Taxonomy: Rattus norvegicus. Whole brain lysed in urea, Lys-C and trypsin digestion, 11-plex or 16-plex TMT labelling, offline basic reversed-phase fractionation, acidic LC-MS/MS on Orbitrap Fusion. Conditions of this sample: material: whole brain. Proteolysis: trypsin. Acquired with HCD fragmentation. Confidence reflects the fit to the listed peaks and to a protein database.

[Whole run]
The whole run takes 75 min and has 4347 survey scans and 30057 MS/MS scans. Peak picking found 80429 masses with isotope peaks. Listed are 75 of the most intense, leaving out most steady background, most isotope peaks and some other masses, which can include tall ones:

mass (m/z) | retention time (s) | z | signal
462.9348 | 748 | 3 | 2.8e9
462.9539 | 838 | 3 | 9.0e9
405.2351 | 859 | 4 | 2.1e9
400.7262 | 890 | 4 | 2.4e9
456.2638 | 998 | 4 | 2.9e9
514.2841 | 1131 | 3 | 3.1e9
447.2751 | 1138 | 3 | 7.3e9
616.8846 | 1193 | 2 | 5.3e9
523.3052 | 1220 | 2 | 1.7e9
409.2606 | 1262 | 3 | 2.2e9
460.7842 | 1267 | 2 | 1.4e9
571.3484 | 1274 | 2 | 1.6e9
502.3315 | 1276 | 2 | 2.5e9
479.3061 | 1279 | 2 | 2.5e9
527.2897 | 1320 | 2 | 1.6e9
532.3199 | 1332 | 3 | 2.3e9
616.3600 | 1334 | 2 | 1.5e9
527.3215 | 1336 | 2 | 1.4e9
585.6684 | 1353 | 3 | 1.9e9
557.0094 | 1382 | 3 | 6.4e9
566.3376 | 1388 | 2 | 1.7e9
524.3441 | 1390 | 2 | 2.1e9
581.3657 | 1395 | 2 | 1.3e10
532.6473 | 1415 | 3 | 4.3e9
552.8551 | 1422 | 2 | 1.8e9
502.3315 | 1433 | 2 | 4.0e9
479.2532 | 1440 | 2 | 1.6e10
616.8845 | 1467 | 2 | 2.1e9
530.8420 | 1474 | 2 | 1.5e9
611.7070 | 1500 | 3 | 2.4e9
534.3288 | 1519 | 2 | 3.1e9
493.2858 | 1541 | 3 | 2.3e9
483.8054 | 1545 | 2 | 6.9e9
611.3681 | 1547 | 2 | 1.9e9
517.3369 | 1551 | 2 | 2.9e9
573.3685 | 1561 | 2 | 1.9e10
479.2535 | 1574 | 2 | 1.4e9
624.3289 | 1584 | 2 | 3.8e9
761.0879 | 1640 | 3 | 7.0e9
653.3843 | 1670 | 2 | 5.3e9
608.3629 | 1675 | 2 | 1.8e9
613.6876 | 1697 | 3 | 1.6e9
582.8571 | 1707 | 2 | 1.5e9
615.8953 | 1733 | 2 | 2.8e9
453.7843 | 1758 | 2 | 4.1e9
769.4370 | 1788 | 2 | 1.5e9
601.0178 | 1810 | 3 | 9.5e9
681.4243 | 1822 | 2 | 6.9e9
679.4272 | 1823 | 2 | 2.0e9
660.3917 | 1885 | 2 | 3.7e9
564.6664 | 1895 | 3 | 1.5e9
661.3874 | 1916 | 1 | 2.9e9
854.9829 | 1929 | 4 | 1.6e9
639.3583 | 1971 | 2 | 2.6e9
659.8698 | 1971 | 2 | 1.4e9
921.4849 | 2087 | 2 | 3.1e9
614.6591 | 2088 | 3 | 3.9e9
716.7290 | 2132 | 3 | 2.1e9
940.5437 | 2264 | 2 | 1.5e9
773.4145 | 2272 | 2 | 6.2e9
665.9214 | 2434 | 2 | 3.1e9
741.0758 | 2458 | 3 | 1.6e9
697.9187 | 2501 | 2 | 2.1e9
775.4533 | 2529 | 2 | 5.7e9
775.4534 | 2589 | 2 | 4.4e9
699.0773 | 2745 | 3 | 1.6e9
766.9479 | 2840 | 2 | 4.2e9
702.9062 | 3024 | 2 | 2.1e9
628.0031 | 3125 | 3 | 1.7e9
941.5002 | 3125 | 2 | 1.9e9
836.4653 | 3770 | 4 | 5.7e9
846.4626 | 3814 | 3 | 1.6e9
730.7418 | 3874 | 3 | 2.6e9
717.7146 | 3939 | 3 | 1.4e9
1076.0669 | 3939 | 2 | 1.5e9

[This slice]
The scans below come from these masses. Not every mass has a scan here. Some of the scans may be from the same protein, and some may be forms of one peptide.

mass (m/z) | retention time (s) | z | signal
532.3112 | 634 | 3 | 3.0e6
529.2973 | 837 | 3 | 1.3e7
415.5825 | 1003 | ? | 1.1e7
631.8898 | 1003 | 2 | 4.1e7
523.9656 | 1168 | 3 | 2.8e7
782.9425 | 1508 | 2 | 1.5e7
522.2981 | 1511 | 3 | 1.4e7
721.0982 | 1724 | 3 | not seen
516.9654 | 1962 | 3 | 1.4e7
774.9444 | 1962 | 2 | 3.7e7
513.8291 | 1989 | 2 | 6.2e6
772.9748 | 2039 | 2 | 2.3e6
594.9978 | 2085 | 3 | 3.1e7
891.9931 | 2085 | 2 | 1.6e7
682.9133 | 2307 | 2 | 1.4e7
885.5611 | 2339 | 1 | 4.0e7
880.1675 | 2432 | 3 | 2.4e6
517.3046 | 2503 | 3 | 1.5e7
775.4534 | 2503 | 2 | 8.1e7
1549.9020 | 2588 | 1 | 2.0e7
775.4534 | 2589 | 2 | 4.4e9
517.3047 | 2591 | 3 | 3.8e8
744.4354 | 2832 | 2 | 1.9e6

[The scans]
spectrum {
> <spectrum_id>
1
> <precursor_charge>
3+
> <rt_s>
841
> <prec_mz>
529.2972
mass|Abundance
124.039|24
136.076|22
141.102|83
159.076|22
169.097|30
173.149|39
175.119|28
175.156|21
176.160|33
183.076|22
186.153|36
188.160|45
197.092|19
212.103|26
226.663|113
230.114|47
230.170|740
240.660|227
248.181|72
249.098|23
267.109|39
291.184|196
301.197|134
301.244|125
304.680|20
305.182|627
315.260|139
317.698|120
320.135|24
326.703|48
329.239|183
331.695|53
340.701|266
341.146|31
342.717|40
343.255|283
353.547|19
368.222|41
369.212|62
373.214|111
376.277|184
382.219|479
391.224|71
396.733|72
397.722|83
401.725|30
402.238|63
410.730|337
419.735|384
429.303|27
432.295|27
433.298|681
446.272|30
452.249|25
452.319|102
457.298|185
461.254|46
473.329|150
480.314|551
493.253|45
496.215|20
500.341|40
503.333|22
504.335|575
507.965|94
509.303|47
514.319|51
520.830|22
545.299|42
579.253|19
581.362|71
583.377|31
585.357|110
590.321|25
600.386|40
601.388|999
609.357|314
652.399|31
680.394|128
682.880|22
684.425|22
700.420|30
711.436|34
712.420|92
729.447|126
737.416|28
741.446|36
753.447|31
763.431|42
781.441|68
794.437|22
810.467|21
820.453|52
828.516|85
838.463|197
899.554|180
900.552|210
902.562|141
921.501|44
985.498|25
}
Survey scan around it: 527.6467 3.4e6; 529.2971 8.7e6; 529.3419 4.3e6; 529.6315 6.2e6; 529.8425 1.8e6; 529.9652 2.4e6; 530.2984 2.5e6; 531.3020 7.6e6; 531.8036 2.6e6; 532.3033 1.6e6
Plausible peptides: {"(+229.16)-IHEATGM(+15.99)PAGK(+229.16)": "high, 99%"}
Interpreted peaks:
141.10	internal PA-CO
159.08	internal TG
169.10	internal PA
212.10	internal ATG-H2O
230.11	internal ATG
230.17	intact tag
240.66	b2 2+
249.10	internal HE-H2O
267.11	internal HE
301.20	y4 2+
305.18	b3 2+
315.26	a1
331.70	b4-H2O 2+
340.70	b4 2+
343.26	b1
376.28	y1
382.22	b5-H2O 2+
391.22	b5 2+
410.73	b6-H2O 2+
419.74	b6 2+
433.30	y2
452.32	a2
480.31	b2
493.25	b7 2+
504.34	y3
507.97	precursor-CH4SO 3+
581.36	a3
583.38	y4-H2O
601.39	y4
609.36	b3
652.40	a4
680.39	b4
684.43	y5-CH4SO
741.45	y6-CH4SO
753.45	a5
763.43	b5-H2O
781.44	b5
810.47	a6
820.45	b6-H2O
838.46	b6
921.50	b7-CH4SO
985.50	b7

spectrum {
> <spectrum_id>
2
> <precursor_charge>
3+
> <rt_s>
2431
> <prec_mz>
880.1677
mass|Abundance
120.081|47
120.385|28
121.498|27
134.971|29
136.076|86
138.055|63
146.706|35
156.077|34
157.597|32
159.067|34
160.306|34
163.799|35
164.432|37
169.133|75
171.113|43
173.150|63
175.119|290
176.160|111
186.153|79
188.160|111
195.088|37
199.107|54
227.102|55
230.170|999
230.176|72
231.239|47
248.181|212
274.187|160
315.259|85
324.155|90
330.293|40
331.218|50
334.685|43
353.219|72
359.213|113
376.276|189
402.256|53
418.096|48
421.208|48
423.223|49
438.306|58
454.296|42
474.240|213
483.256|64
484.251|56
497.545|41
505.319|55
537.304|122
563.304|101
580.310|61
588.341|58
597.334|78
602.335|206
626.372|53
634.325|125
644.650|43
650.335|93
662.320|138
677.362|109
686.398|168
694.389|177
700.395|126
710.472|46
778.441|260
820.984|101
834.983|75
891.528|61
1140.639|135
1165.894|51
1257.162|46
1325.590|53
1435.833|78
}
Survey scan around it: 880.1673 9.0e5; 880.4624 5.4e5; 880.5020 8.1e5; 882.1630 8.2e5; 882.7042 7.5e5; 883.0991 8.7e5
Plausible peptides: {"(+229.16)-EDSTPSK(+229.16)PVVGIIYPPPEVR": "high, 99%"}
Interpreted peaks:
136.08	imm Y
175.12	y1
230.17	intact tag
274.19	y2
324.16	internal PPE
331.22	a1
353.22	internal PVVG
359.21	b1
421.21	internal PPPE
423.22	internal PPEV
474.24	b2
483.26	y4-NH3
580.31	y5-NH3
597.33	y5
602.34	b7 2+
634.33	a4
662.32	b4
677.36	y6-NH3
694.39	y6
700.40	b9 2+
778.44	b11 2+
834.98	b12 2+
891.53	b13 2+
1140.64	y10
1435.83	y13

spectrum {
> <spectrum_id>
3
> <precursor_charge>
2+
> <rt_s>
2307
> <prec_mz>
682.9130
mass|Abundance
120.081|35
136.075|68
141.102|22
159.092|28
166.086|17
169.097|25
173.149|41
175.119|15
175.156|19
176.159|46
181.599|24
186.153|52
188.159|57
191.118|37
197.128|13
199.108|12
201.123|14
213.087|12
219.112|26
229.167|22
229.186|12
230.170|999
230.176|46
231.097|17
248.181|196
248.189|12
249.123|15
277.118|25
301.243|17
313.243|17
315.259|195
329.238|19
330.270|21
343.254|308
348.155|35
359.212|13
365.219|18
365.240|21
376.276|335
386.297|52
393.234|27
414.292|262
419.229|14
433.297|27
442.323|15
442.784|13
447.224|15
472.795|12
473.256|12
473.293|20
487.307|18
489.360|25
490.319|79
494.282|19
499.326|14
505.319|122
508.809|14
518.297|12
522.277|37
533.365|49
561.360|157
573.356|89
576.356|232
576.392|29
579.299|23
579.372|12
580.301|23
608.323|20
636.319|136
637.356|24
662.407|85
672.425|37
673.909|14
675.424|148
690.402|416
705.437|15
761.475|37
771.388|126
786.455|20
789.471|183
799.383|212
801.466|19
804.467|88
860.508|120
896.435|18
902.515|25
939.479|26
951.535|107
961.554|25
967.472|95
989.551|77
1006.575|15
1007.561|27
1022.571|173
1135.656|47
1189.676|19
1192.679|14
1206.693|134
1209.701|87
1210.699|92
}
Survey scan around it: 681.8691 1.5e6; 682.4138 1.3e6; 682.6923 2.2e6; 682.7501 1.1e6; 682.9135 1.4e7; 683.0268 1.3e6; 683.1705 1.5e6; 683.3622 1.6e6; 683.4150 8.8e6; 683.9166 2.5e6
Plausible peptides: {"(+229.16)-LAFEVAEK(+229.16)": "high, 99%"}
Interpreted peaks:
120.08	imm F
191.12	internal AF-CO
219.11	internal AF
230.17	intact tag
249.12	internal FE-CO
277.12	internal FE
315.26	a1
343.25	b1
348.16	internal AFE
376.28	y1
386.30	a2
414.29	b2
447.22	internal AFEV
487.31	y2-H2O
505.32	y2
533.37	a3
561.36	b3
576.36	y3
662.41	a4
673.91	precursor-H2O 2+
675.42	y4
690.40	b4
761.48	a5
786.46	y5-H2O
789.47	b5
804.47	y5
860.51	b6
951.54	y6
961.55	a7
989.55	b7
1022.57	y7
Probable co-eluting peptide: (+229.16)-YEGGYPALTEVM(+15.99)NK(+229.16) [z=3] - y2 490.32, b2 522.28, b3 579.30, b4 636.32, y3 637.36, b5 799.38, b6 896.44, b7 967.47

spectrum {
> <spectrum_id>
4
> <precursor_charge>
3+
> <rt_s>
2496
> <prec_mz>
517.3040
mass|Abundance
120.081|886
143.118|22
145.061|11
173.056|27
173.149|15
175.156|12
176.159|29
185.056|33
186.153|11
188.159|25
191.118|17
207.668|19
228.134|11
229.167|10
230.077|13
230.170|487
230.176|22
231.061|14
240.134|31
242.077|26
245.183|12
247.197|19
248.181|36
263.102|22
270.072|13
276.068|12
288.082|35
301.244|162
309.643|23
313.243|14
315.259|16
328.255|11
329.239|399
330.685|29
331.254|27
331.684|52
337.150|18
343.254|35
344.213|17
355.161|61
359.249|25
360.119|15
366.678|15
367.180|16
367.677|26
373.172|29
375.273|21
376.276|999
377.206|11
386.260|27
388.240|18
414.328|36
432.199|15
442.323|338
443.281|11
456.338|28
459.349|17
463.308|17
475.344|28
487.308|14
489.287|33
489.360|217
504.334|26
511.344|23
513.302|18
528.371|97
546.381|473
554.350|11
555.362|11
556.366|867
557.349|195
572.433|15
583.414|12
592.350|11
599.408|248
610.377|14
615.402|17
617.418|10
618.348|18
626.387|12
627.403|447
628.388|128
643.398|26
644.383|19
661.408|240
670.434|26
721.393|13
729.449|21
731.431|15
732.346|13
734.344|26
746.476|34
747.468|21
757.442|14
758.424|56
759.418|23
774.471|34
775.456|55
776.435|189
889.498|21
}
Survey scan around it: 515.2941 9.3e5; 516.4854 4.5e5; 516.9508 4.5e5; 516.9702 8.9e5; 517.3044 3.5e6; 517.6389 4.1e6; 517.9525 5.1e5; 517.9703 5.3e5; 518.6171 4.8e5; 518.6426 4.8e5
Plausible peptides: {"(+229.16)-VINAFDDGLK(+229.16)": "high, 99%"}
Interpreted peaks:
120.08	imm F
145.06	internal DG-CO
173.06	internal DG
228.13	internal IN
230.17	intact tag
231.06	internal DD
245.18	y2 2+
263.10	internal FD
288.08	internal DDG
301.24	a1
329.24	b1
359.25	y1-NH3
376.28	y1
414.33	a2
442.32	b2
489.36	y2
528.37	a3
546.38	y3
556.37	b3
599.41	a4
610.38	b4-NH3
627.40	b4
643.40	y4-H2O
644.38	y4-NH3
661.41	y4
746.48	a5
757.44	b5-NH3
758.42	y5-H2O
774.47	b5
775.46	precursor 2+
776.44	y5
889.50	b6

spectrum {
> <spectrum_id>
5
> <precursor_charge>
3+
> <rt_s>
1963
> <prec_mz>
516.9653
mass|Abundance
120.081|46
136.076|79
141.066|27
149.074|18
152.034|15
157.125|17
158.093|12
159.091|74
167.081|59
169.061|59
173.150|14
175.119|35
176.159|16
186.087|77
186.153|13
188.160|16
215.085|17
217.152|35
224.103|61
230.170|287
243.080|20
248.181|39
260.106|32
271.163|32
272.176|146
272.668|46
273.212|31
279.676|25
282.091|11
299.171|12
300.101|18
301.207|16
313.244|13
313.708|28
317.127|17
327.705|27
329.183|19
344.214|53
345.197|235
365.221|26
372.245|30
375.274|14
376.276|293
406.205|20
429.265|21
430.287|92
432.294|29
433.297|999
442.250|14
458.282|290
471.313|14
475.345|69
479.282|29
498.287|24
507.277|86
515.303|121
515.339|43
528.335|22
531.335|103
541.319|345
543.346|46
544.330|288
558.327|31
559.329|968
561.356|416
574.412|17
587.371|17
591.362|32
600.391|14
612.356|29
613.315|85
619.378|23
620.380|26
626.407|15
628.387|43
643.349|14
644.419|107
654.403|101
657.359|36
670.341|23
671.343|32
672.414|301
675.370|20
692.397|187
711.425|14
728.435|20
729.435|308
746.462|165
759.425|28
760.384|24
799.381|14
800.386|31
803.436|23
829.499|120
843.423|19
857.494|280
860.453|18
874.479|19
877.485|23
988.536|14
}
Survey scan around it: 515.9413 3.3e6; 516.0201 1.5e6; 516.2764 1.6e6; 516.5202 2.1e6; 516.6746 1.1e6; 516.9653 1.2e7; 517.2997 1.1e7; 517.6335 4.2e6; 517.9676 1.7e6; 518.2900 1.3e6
Plausible peptides: {"(+229.16)-DLTIGQMQGK(+229.16)": "high, 99%"}
Interpreted peaks:
158.09	internal GQ-CO
186.09	internal GQ
217.15	y2 2+
230.17	intact tag
260.11	internal QM
272.67	y3-NH3 2+
299.17	internal IGQ
317.13	internal GQM
345.20	b1
376.28	y1
430.29	a2
433.30	y2
458.28	b2
531.34	a3
541.32	b3-H2O
543.35	y3-H2O
544.33	y3-NH3
559.33	b3
561.36	y3
644.42	a4
654.40	b4-H2O
672.41	b4
675.37	y4-NH3
692.40	y4
711.43	b5-H2O
729.44	b5
803.44	y5-NH3
829.50	a6
857.49	b6
860.45	y6-NH3
877.49	y6
988.54	b7

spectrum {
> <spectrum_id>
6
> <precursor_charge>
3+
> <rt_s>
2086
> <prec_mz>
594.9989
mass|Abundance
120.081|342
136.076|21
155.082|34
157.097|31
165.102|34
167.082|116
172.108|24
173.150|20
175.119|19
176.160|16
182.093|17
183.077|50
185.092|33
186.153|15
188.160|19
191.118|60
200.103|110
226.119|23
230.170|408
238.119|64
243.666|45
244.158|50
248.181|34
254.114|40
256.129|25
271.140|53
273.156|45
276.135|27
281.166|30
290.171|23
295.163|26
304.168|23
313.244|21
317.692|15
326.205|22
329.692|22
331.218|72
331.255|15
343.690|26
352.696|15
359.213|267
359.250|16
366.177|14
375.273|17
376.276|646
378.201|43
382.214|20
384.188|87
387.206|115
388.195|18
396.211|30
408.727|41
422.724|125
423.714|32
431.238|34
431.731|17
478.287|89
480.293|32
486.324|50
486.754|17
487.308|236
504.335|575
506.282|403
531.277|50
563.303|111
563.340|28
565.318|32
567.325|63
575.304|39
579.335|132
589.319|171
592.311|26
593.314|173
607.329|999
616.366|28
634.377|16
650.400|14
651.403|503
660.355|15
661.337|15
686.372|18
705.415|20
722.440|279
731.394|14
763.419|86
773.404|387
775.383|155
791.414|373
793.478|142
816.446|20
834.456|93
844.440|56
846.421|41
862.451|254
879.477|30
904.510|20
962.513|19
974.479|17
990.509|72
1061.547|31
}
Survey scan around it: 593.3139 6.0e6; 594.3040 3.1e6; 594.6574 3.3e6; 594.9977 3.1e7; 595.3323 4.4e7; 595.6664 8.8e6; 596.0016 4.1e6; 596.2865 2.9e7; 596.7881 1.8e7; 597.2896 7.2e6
Plausible peptides: {"(+229.16)-EFTPSAQAAFQK(+229.16)": "high, 99%"}
Interpreted peaks:
120.08	imm F
157.10	internal PS-CO
167.08	internal PS-H2O
172.11	internal AQ-CO
185.09	internal PS
200.10	internal AQ
230.17	intact tag
238.12	internal PSA-H2O
244.16	y2-NH3 2+
256.13	internal PSA
271.14	internal AQA
276.14	internal FQ
317.69	y3-NH3 2+
326.21	y3 2+
331.22	a1
359.21	b1
359.25	y1-NH3
376.28	y1
384.19	internal PSAQ
478.29	a2
486.32	y2-H2O
487.31	y2-NH3
504.34	y2
506.28	b2
579.34	a3
589.32	precursor-NH3 3+
607.33	b3
634.38	y3-NH3
651.40	y3
686.37	b4-H2O
705.42	y4-NH3
722.44	y4
763.42	a5
773.40	b5-H2O
791.41	b5
793.48	y5
834.46	a6
844.44	b6-H2O
862.45	b6
904.51	y6-NH3
962.51	a7
990.51	b7
1061.55	b8

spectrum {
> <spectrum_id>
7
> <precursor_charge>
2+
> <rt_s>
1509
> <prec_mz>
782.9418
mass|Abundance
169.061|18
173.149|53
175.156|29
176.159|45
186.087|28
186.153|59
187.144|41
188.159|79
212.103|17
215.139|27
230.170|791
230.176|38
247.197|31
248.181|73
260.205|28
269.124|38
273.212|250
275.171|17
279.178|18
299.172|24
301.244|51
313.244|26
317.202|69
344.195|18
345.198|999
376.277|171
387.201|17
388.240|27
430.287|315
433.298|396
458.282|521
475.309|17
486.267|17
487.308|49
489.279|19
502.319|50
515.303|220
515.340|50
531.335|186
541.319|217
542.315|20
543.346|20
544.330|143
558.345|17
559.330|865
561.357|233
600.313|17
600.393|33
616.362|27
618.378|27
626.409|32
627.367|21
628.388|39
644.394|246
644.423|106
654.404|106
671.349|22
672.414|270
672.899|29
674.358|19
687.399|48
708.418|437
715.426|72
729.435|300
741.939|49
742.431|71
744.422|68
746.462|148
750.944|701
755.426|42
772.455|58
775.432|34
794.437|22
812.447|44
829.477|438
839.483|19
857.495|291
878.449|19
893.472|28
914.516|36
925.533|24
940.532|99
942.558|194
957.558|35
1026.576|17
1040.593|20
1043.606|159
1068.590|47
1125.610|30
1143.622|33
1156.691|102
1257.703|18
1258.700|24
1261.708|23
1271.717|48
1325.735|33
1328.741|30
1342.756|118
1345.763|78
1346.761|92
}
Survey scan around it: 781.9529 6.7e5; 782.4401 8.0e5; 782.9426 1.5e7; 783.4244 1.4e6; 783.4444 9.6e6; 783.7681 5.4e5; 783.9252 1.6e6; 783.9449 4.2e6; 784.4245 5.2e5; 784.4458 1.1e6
Relative to scan 5, this peptide measures about 15.99 Da heavier. The peaks in common include that scan's b2, b3, b4, b5, b6, y1, y2 and y3. Shifted by that mass: that scan's y6 to 893.47.
Plausible peptides: {"(+229.16)-DLTIGQM(+15.99)QGK(+229.16)": "high, 99%"}
Interpreted peaks:
186.09	internal GQ
187.14	internal LT-CO
215.14	internal LT
230.17	intact tag
299.17	internal IGQ
317.20	a1
345.20	b1
376.28	y1
430.29	a2
433.30	y2
458.28	b2
531.34	a3
541.32	b3-H2O
543.35	y3-H2O
544.33	y3-NH3
559.33	b3
561.36	y3
644.39	y4-CH4SO
644.42	a4
654.40	b4-H2O
672.41	b4
729.44	b5
750.94	precursor-CH4SO 2+
772.46	y5-CH4SO
829.48	y6-CH4SO
839.48	b6-H2O
857.50	b6
893.47	y6
940.53	b7-CH4SO
942.56	y7-CH4SO
1043.61	y8-CH4SO
1068.59	b8-CH4SO
1125.61	b9-CH4SO
1156.69	y9-CH4SO

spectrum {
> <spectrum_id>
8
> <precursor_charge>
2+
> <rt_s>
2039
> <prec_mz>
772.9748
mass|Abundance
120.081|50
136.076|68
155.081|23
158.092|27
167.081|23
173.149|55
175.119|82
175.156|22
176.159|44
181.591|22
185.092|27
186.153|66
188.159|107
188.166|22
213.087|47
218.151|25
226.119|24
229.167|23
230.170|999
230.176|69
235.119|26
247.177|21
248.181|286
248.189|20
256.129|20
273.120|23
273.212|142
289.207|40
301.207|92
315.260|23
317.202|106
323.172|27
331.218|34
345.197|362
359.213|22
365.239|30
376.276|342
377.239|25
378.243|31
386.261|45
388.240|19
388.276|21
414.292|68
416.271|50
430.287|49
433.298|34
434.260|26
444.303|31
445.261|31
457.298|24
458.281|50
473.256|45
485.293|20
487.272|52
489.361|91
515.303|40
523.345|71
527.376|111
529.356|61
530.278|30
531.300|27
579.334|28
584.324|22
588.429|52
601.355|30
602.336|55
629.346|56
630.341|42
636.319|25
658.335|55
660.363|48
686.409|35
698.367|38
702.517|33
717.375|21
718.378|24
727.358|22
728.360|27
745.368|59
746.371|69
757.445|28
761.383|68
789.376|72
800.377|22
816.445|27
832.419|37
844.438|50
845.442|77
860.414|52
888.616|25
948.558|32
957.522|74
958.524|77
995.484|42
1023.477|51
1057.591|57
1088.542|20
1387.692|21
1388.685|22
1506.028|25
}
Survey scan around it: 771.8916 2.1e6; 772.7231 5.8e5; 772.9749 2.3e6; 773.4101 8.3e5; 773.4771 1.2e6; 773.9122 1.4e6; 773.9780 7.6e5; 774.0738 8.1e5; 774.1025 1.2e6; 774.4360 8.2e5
Plausible peptides: {"(+229.16)-DQGQSVLVLK(+229.16)": "high, 99%"}
Interpreted peaks:
230.17	intact tag
273.12	internal GQS
317.20	a1
345.20	b1
376.28	y1
445.26	a2
473.26	b2
489.36	y2
530.28	b3
588.43	y3
630.34	a4
658.34	b4
717.38	a5
727.36	b5-H2O
745.37	b5
816.45	a6
844.44	b6
957.52	b7
958.52	b7 iso1

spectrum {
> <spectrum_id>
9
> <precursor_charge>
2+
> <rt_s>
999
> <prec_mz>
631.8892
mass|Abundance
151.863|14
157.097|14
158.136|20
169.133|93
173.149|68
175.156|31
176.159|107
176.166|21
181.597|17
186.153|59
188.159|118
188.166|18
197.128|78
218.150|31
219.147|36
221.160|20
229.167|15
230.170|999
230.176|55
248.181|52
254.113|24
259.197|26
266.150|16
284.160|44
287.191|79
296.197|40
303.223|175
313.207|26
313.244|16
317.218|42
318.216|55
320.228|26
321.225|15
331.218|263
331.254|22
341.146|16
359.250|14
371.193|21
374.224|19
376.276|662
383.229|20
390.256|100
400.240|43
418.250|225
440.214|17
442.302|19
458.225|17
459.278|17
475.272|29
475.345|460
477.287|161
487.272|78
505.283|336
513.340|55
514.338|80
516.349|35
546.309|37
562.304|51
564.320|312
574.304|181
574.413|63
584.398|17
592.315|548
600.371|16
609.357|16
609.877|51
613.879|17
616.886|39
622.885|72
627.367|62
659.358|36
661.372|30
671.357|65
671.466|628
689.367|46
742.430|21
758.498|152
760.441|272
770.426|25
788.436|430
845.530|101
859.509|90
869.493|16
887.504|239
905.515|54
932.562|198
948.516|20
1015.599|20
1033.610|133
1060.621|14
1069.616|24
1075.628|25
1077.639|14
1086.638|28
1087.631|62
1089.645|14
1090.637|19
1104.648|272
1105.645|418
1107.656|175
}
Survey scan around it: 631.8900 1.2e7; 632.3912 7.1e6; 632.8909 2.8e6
Plausible peptides: {"(+229.16)-TSSSPVVK(+229.16)": "high, 99%"}
Interpreted peaks:
169.13	internal PV-CO
197.13	internal PV
230.17	intact tag
266.15	internal SPV-H2O
284.16	internal SPV
296.20	internal PVV
303.22	a1
331.22	b1
359.25	y1-NH3
371.19	internal SSPV
376.28	y1
383.23	internal SPVV
390.26	a2
400.24	b2-H2O
418.25	b2
475.35	y2
477.29	a3
487.27	b3-H2O
505.28	b3
564.32	a4
574.30	b4-H2O
574.41	y3
592.32	b4
622.89	precursor-H2O 2+
661.37	a5
671.36	b5-H2O
671.47	y4
689.37	b5
758.50	y5
760.44	a6
770.43	b6-H2O
788.44	b6
845.53	y6
859.51	a7
869.49	b7-H2O
887.50	b7
932.56	y7

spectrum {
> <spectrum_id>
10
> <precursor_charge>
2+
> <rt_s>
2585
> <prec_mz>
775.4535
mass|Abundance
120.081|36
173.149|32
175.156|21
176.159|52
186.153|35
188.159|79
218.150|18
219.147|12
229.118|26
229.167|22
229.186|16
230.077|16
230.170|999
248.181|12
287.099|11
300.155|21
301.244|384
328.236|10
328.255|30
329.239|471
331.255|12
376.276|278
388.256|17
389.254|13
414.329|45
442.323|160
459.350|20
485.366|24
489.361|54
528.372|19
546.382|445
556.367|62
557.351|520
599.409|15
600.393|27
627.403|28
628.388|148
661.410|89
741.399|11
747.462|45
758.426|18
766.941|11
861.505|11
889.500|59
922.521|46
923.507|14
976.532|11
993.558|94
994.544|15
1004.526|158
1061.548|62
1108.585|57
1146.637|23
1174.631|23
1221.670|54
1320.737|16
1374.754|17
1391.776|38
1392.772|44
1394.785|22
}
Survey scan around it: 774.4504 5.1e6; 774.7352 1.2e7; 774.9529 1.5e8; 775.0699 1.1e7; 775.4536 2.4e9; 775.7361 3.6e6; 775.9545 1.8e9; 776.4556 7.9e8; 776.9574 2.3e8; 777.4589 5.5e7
Same neutral mass as scan 4, at another charge. The peaks in common include that scan's b2, b3, b4, b6, y1, y2, y3 and y4.
Plausible peptides: {"(+229.16)-VINAFDDGLK(+229.16)": "high, 99%"}
Interpreted peaks:
120.08	imm F
230.17	intact tag
301.24	a1
329.24	b1
376.28	y1
414.33	a2
442.32	b2
489.36	y2
528.37	a3
546.38	y3
556.37	b3
599.41	a4
627.40	b4
661.41	y4
758.43	y5-H2O
766.94	precursor-NH3 2+
861.51	a6
889.50	b6
923.51	y6
976.53	y7-H2O
994.54	y7
1004.53	b7
1061.55	b8
1108.59	y8
1146.64	a9
1174.63	b9
1221.67	y9

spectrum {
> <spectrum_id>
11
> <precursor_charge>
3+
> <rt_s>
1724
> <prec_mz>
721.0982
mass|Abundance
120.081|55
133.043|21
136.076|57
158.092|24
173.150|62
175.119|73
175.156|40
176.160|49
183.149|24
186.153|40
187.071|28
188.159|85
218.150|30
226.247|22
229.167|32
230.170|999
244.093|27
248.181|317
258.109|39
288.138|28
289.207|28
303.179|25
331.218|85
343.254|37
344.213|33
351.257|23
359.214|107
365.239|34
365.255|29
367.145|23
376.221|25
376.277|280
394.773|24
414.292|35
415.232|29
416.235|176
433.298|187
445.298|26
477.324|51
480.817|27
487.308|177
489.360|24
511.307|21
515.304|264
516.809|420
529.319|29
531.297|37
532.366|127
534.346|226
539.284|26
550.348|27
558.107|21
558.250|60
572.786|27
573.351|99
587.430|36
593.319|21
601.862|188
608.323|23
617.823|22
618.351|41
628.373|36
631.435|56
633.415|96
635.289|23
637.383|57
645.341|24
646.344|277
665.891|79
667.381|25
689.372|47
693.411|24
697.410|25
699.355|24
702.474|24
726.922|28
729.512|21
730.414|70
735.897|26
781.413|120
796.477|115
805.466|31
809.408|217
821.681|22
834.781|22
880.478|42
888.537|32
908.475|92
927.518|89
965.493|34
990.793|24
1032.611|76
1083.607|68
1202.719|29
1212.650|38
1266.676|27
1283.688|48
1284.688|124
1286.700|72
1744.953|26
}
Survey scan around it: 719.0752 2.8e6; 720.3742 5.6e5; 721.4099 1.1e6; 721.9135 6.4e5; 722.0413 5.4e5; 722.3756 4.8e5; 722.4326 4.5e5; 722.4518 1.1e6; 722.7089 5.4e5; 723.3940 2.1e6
Plausible peptides: {"(+229.16)-K(+229.16)AASTDLGAGEAVVGK(+229.16)": "high, 99%"}
Interpreted peaks:
230.17	intact tag
258.11	internal AGE
365.26	b3 2+
376.28	y1
433.30	y2
516.81	b6 2+
532.37	y3
573.35	b7 2+
587.43	b1
601.86	b8 2+
628.37	b9-H2O 2+
631.44	y4
637.38	b9 2+
665.89	b10 2+
702.47	y5
730.41	b11 2+
888.54	y7
1032.61	b6
1202.72	b8
Probable co-eluting peptide: (+229.16)-EGVMYVGTK(+229.16) [z=2] - b2 416.24, y2 477.32, b3 515.30, y3 534.35, y4 633.42, b4 646.34, y5 796.48, b5 809.41, b6 908.48, y6 927.52, b7 965.49, y8 1083.61

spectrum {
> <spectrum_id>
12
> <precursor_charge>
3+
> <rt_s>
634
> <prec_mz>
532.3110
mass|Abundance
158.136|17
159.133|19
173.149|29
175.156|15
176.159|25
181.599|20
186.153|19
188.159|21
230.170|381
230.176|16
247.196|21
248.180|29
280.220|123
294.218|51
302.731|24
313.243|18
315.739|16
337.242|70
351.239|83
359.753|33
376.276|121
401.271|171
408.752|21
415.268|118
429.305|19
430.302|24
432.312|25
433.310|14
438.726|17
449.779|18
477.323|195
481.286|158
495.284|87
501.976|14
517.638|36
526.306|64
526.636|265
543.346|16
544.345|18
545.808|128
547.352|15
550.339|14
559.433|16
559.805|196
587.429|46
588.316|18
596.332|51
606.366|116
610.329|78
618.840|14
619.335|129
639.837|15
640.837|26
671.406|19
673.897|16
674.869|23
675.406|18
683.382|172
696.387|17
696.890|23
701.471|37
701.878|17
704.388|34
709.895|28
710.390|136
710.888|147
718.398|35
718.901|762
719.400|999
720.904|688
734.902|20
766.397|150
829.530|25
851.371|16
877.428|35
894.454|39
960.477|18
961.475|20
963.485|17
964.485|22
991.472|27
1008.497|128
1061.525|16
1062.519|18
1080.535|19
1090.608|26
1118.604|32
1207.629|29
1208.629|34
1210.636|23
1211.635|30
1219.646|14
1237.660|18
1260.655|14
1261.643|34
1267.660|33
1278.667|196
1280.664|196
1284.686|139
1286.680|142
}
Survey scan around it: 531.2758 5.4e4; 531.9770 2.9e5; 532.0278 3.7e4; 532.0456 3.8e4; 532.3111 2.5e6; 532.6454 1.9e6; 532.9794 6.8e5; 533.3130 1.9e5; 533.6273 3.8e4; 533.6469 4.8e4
Plausible peptides: {"(+229.16)-K(+229.16)NQC(+57.02)ETK(+229.16)": "high, 99%"}
Interpreted peaks:
230.17	intact tag
294.22	b1 2+
351.24	b2 2+
376.28	y1
415.27	b3 2+
438.73	y5-H2O 2+
477.32	y2
495.28	b4 2+
526.31	precursor-H2O 3+
526.64	precursor-NH3 3+
559.43	a1
559.81	b5 2+
587.43	b1
606.37	y3
610.33	b6 2+
701.47	b2
766.40	y4
829.53	b3
877.43	y5-NH3
894.45	y5
991.47	y6-NH3
1008.50	y6
1090.61	a5
1118.60	b5
1219.65	b6

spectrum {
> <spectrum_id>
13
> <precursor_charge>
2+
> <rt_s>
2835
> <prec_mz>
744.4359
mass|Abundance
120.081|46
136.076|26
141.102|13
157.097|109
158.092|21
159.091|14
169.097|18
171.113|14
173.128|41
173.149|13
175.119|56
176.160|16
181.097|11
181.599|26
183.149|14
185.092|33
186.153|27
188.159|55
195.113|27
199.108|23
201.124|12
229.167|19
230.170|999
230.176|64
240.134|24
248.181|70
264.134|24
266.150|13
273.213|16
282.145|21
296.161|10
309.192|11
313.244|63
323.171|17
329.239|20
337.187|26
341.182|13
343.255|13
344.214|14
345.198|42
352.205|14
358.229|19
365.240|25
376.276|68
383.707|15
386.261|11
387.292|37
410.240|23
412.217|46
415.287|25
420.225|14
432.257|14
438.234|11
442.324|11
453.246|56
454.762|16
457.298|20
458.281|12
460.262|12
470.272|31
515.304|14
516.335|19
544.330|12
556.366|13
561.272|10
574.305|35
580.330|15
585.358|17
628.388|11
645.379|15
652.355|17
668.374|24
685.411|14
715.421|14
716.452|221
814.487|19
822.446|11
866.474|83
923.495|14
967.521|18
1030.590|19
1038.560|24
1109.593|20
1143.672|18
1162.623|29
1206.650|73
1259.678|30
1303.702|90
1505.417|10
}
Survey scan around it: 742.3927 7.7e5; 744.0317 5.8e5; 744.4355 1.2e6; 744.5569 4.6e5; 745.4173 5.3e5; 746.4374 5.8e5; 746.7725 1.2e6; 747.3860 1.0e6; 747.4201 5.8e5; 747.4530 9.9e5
Plausible peptides: {"(+229.16)-DLGLSVLEVSAR": "fairly high, 90%"}
Interpreted peaks:
158.09	y1-NH3
175.12	y1
230.17	intact tag
345.20	b1
432.26	y4
458.28	b2
515.30	b3
628.39	b4
715.42	b5
814.49	b6
1030.59	y10
1143.67	y11

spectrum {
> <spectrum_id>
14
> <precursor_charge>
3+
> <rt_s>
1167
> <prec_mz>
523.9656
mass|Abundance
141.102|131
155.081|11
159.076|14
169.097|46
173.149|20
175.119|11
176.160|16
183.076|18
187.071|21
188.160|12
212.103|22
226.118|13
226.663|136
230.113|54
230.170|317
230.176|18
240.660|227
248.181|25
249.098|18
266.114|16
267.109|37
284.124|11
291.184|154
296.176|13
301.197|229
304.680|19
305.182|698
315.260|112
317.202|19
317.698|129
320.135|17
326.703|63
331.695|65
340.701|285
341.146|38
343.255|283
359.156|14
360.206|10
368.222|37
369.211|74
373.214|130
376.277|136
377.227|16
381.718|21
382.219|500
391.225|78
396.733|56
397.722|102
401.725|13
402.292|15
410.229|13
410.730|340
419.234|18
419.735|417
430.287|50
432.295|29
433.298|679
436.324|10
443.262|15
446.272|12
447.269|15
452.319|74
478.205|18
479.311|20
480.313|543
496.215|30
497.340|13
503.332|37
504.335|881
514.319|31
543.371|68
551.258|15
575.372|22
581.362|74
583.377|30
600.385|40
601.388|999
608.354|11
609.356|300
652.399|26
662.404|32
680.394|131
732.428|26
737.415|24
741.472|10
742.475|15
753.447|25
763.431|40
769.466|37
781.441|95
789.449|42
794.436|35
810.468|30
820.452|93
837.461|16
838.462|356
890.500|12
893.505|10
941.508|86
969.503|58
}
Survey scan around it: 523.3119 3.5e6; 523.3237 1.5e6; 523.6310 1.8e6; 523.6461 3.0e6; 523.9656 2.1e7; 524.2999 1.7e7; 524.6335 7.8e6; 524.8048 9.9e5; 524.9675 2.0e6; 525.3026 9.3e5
Relative to scan 1, this peptide measures about 15.99 Da lighter. Recurring here: scan 1's b5 2+, b6, b6 2+, y1, y2, y3, y4 and y4 2+. Shifted by that mass: scan 1's b7 to 969.50.
Plausible peptides: {"(+229.16)-IHEATGMPAGK(+229.16)": "high, 99%"}
Interpreted peaks:
141.10	internal PA-CO
159.08	internal TG
169.10	internal PA
212.10	internal ATG-H2O
226.12	internal PAG
230.11	internal ATG
230.17	intact tag
240.66	b2 2+
249.10	internal HE-H2O
267.11	internal HE
296.18	b3-H2O 2+
301.20	y4 2+
305.18	b3 2+
315.26	a1
331.70	b4-H2O 2+
340.70	b4 2+
343.26	b1
359.16	internal EATG
376.28	y1
382.22	b5-H2O 2+
391.23	b5 2+
410.73	b6-H2O 2+
419.74	b6 2+
433.30	y2
452.32	a2
480.31	b2
504.34	y3
581.36	a3
583.38	y4-H2O
601.39	y4
609.36	b3
652.40	a4
680.39	b4
732.43	y5
753.45	a5
763.43	b5-H2O
781.44	b5
789.45	y6
810.47	a6
820.45	b6-H2O
838.46	b6
890.50	y7
941.51	a7
969.50	b7
Probable co-eluting peptide: (+229.16)-SILPEHSAQK(+229.16) [z=3] - b2 430.29, b3 543.37, y3 575.37, y4 662.40, b5 769.47

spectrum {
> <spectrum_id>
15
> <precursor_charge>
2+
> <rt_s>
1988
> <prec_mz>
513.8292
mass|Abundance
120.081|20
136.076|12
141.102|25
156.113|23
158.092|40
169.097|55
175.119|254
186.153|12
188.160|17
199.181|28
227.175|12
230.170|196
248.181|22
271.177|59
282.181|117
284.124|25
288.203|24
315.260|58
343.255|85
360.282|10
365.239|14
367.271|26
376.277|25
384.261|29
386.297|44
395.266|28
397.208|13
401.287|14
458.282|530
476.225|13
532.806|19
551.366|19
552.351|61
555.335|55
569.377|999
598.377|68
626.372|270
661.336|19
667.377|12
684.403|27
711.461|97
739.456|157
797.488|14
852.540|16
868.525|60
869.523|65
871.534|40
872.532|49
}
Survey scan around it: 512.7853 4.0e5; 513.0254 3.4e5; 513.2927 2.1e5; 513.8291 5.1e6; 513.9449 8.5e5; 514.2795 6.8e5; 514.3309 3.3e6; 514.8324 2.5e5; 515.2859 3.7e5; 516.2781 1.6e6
Plausible peptides: {"(+229.16)-LDPALIR": "medium, 80%"}
Interpreted peaks:
141.10	internal PA-CO
158.09	y1-NH3
169.10	internal PA
175.12	y1
199.18	internal LI-CO
227.18	internal LI
230.17	intact tag
271.18	y2-NH3
282.18	internal PAL
284.12	internal DPA
288.20	y2
315.26	a1
343.26	b1
384.26	y3-NH3
395.27	internal PALI
397.21	internal DPAL
401.29	y3
458.28	b2
552.35	y5-NH3
555.34	b3
569.38	y5
598.38	a4
626.37	b4
667.38	y6-NH3
684.40	y6
711.46	a5
739.46	b5
852.54	b6

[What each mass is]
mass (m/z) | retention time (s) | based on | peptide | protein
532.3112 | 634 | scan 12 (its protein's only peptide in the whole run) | (+229.16)-K(+229.16)NQC(+57.02)ETK(+229.16) | Ptgds (rests on one peptide)
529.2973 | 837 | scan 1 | (+229.16)-IHEATGM(+15.99)PAGK(+229.16) | Sf3a1
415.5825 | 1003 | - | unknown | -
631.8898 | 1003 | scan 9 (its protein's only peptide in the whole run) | (+229.16)-TSSSPVVK(+229.16) | Ig kappa chain C region, A allele (P01836) (rests on one peptide)
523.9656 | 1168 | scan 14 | (+229.16)-IHEATGMPAGK(+229.16) | Sf3a1
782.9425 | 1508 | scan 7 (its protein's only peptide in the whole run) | (+229.16)-DLTIGQM(+15.99)QGK(+229.16) | Ppme1 (rests on one peptide)
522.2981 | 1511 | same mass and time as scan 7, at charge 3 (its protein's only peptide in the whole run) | (+229.16)-DLTIGQM(+15.99)QGK(+229.16) | Ppme1 (rests on one peptide)
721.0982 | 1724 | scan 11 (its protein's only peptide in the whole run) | (+229.16)-K(+229.16)AASTDLGAGEAVVGK(+229.16) | R3hdm1 (rests on one peptide)
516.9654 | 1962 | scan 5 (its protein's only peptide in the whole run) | (+229.16)-DLTIGQMQGK(+229.16) | Ppme1 (rests on one peptide)
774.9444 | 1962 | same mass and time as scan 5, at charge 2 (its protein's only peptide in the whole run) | (+229.16)-DLTIGQMQGK(+229.16) | Ppme1 (rests on one peptide)
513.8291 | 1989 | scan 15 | (+229.16)-LDPALIR (uncertain) | -
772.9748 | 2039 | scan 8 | (+229.16)-DQGQSVLVLK(+229.16) | Rapgef5
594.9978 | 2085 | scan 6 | (+229.16)-EFTPSAQAAFQK(+229.16) | Hbb (or a close relative)
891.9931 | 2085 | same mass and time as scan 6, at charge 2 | (+229.16)-EFTPSAQAAFQK(+229.16) | Hbb (or a close relative)
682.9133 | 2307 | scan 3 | (+229.16)-LAFEVAEK(+229.16) | Micall1
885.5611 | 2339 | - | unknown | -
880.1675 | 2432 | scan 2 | (+229.16)-EDSTPSK(+229.16)PVVGIIYPPPEVR | Sf3a1
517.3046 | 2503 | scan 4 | (+229.16)-VINAFDDGLK(+229.16) | Hbb (or a close relative)
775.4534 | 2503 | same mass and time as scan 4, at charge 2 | (+229.16)-VINAFDDGLK(+229.16) | Hbb (or a close relative)
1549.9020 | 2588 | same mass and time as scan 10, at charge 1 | (+229.16)-VINAFDDGLK(+229.16) | Hbb (or a close relative)
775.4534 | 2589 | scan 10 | (+229.16)-VINAFDDGLK(+229.16) | Hbb (or a close relative)
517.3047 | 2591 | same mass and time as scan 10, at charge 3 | (+229.16)-VINAFDDGLK(+229.16) | Hbb (or a close relative)
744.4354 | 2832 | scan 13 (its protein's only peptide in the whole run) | (+229.16)-DLGLSVLEVSAR | Pcdhgb7 (rests on one peptide)

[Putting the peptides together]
- Scans 1, 2 and 14: 2 peptides of Splicing factor 3A subunit 1 (Sf3a1, D3ZQM0). These scans cover residues 31-50 and 742-752 of its 791 residues.
- Scans 4, 6 and 10: 2 peptides of Hemoglobin subunit beta (Hbb, A0ABK0L3J9). These scans cover residues 112-121 and 166-177 of its 191 residues.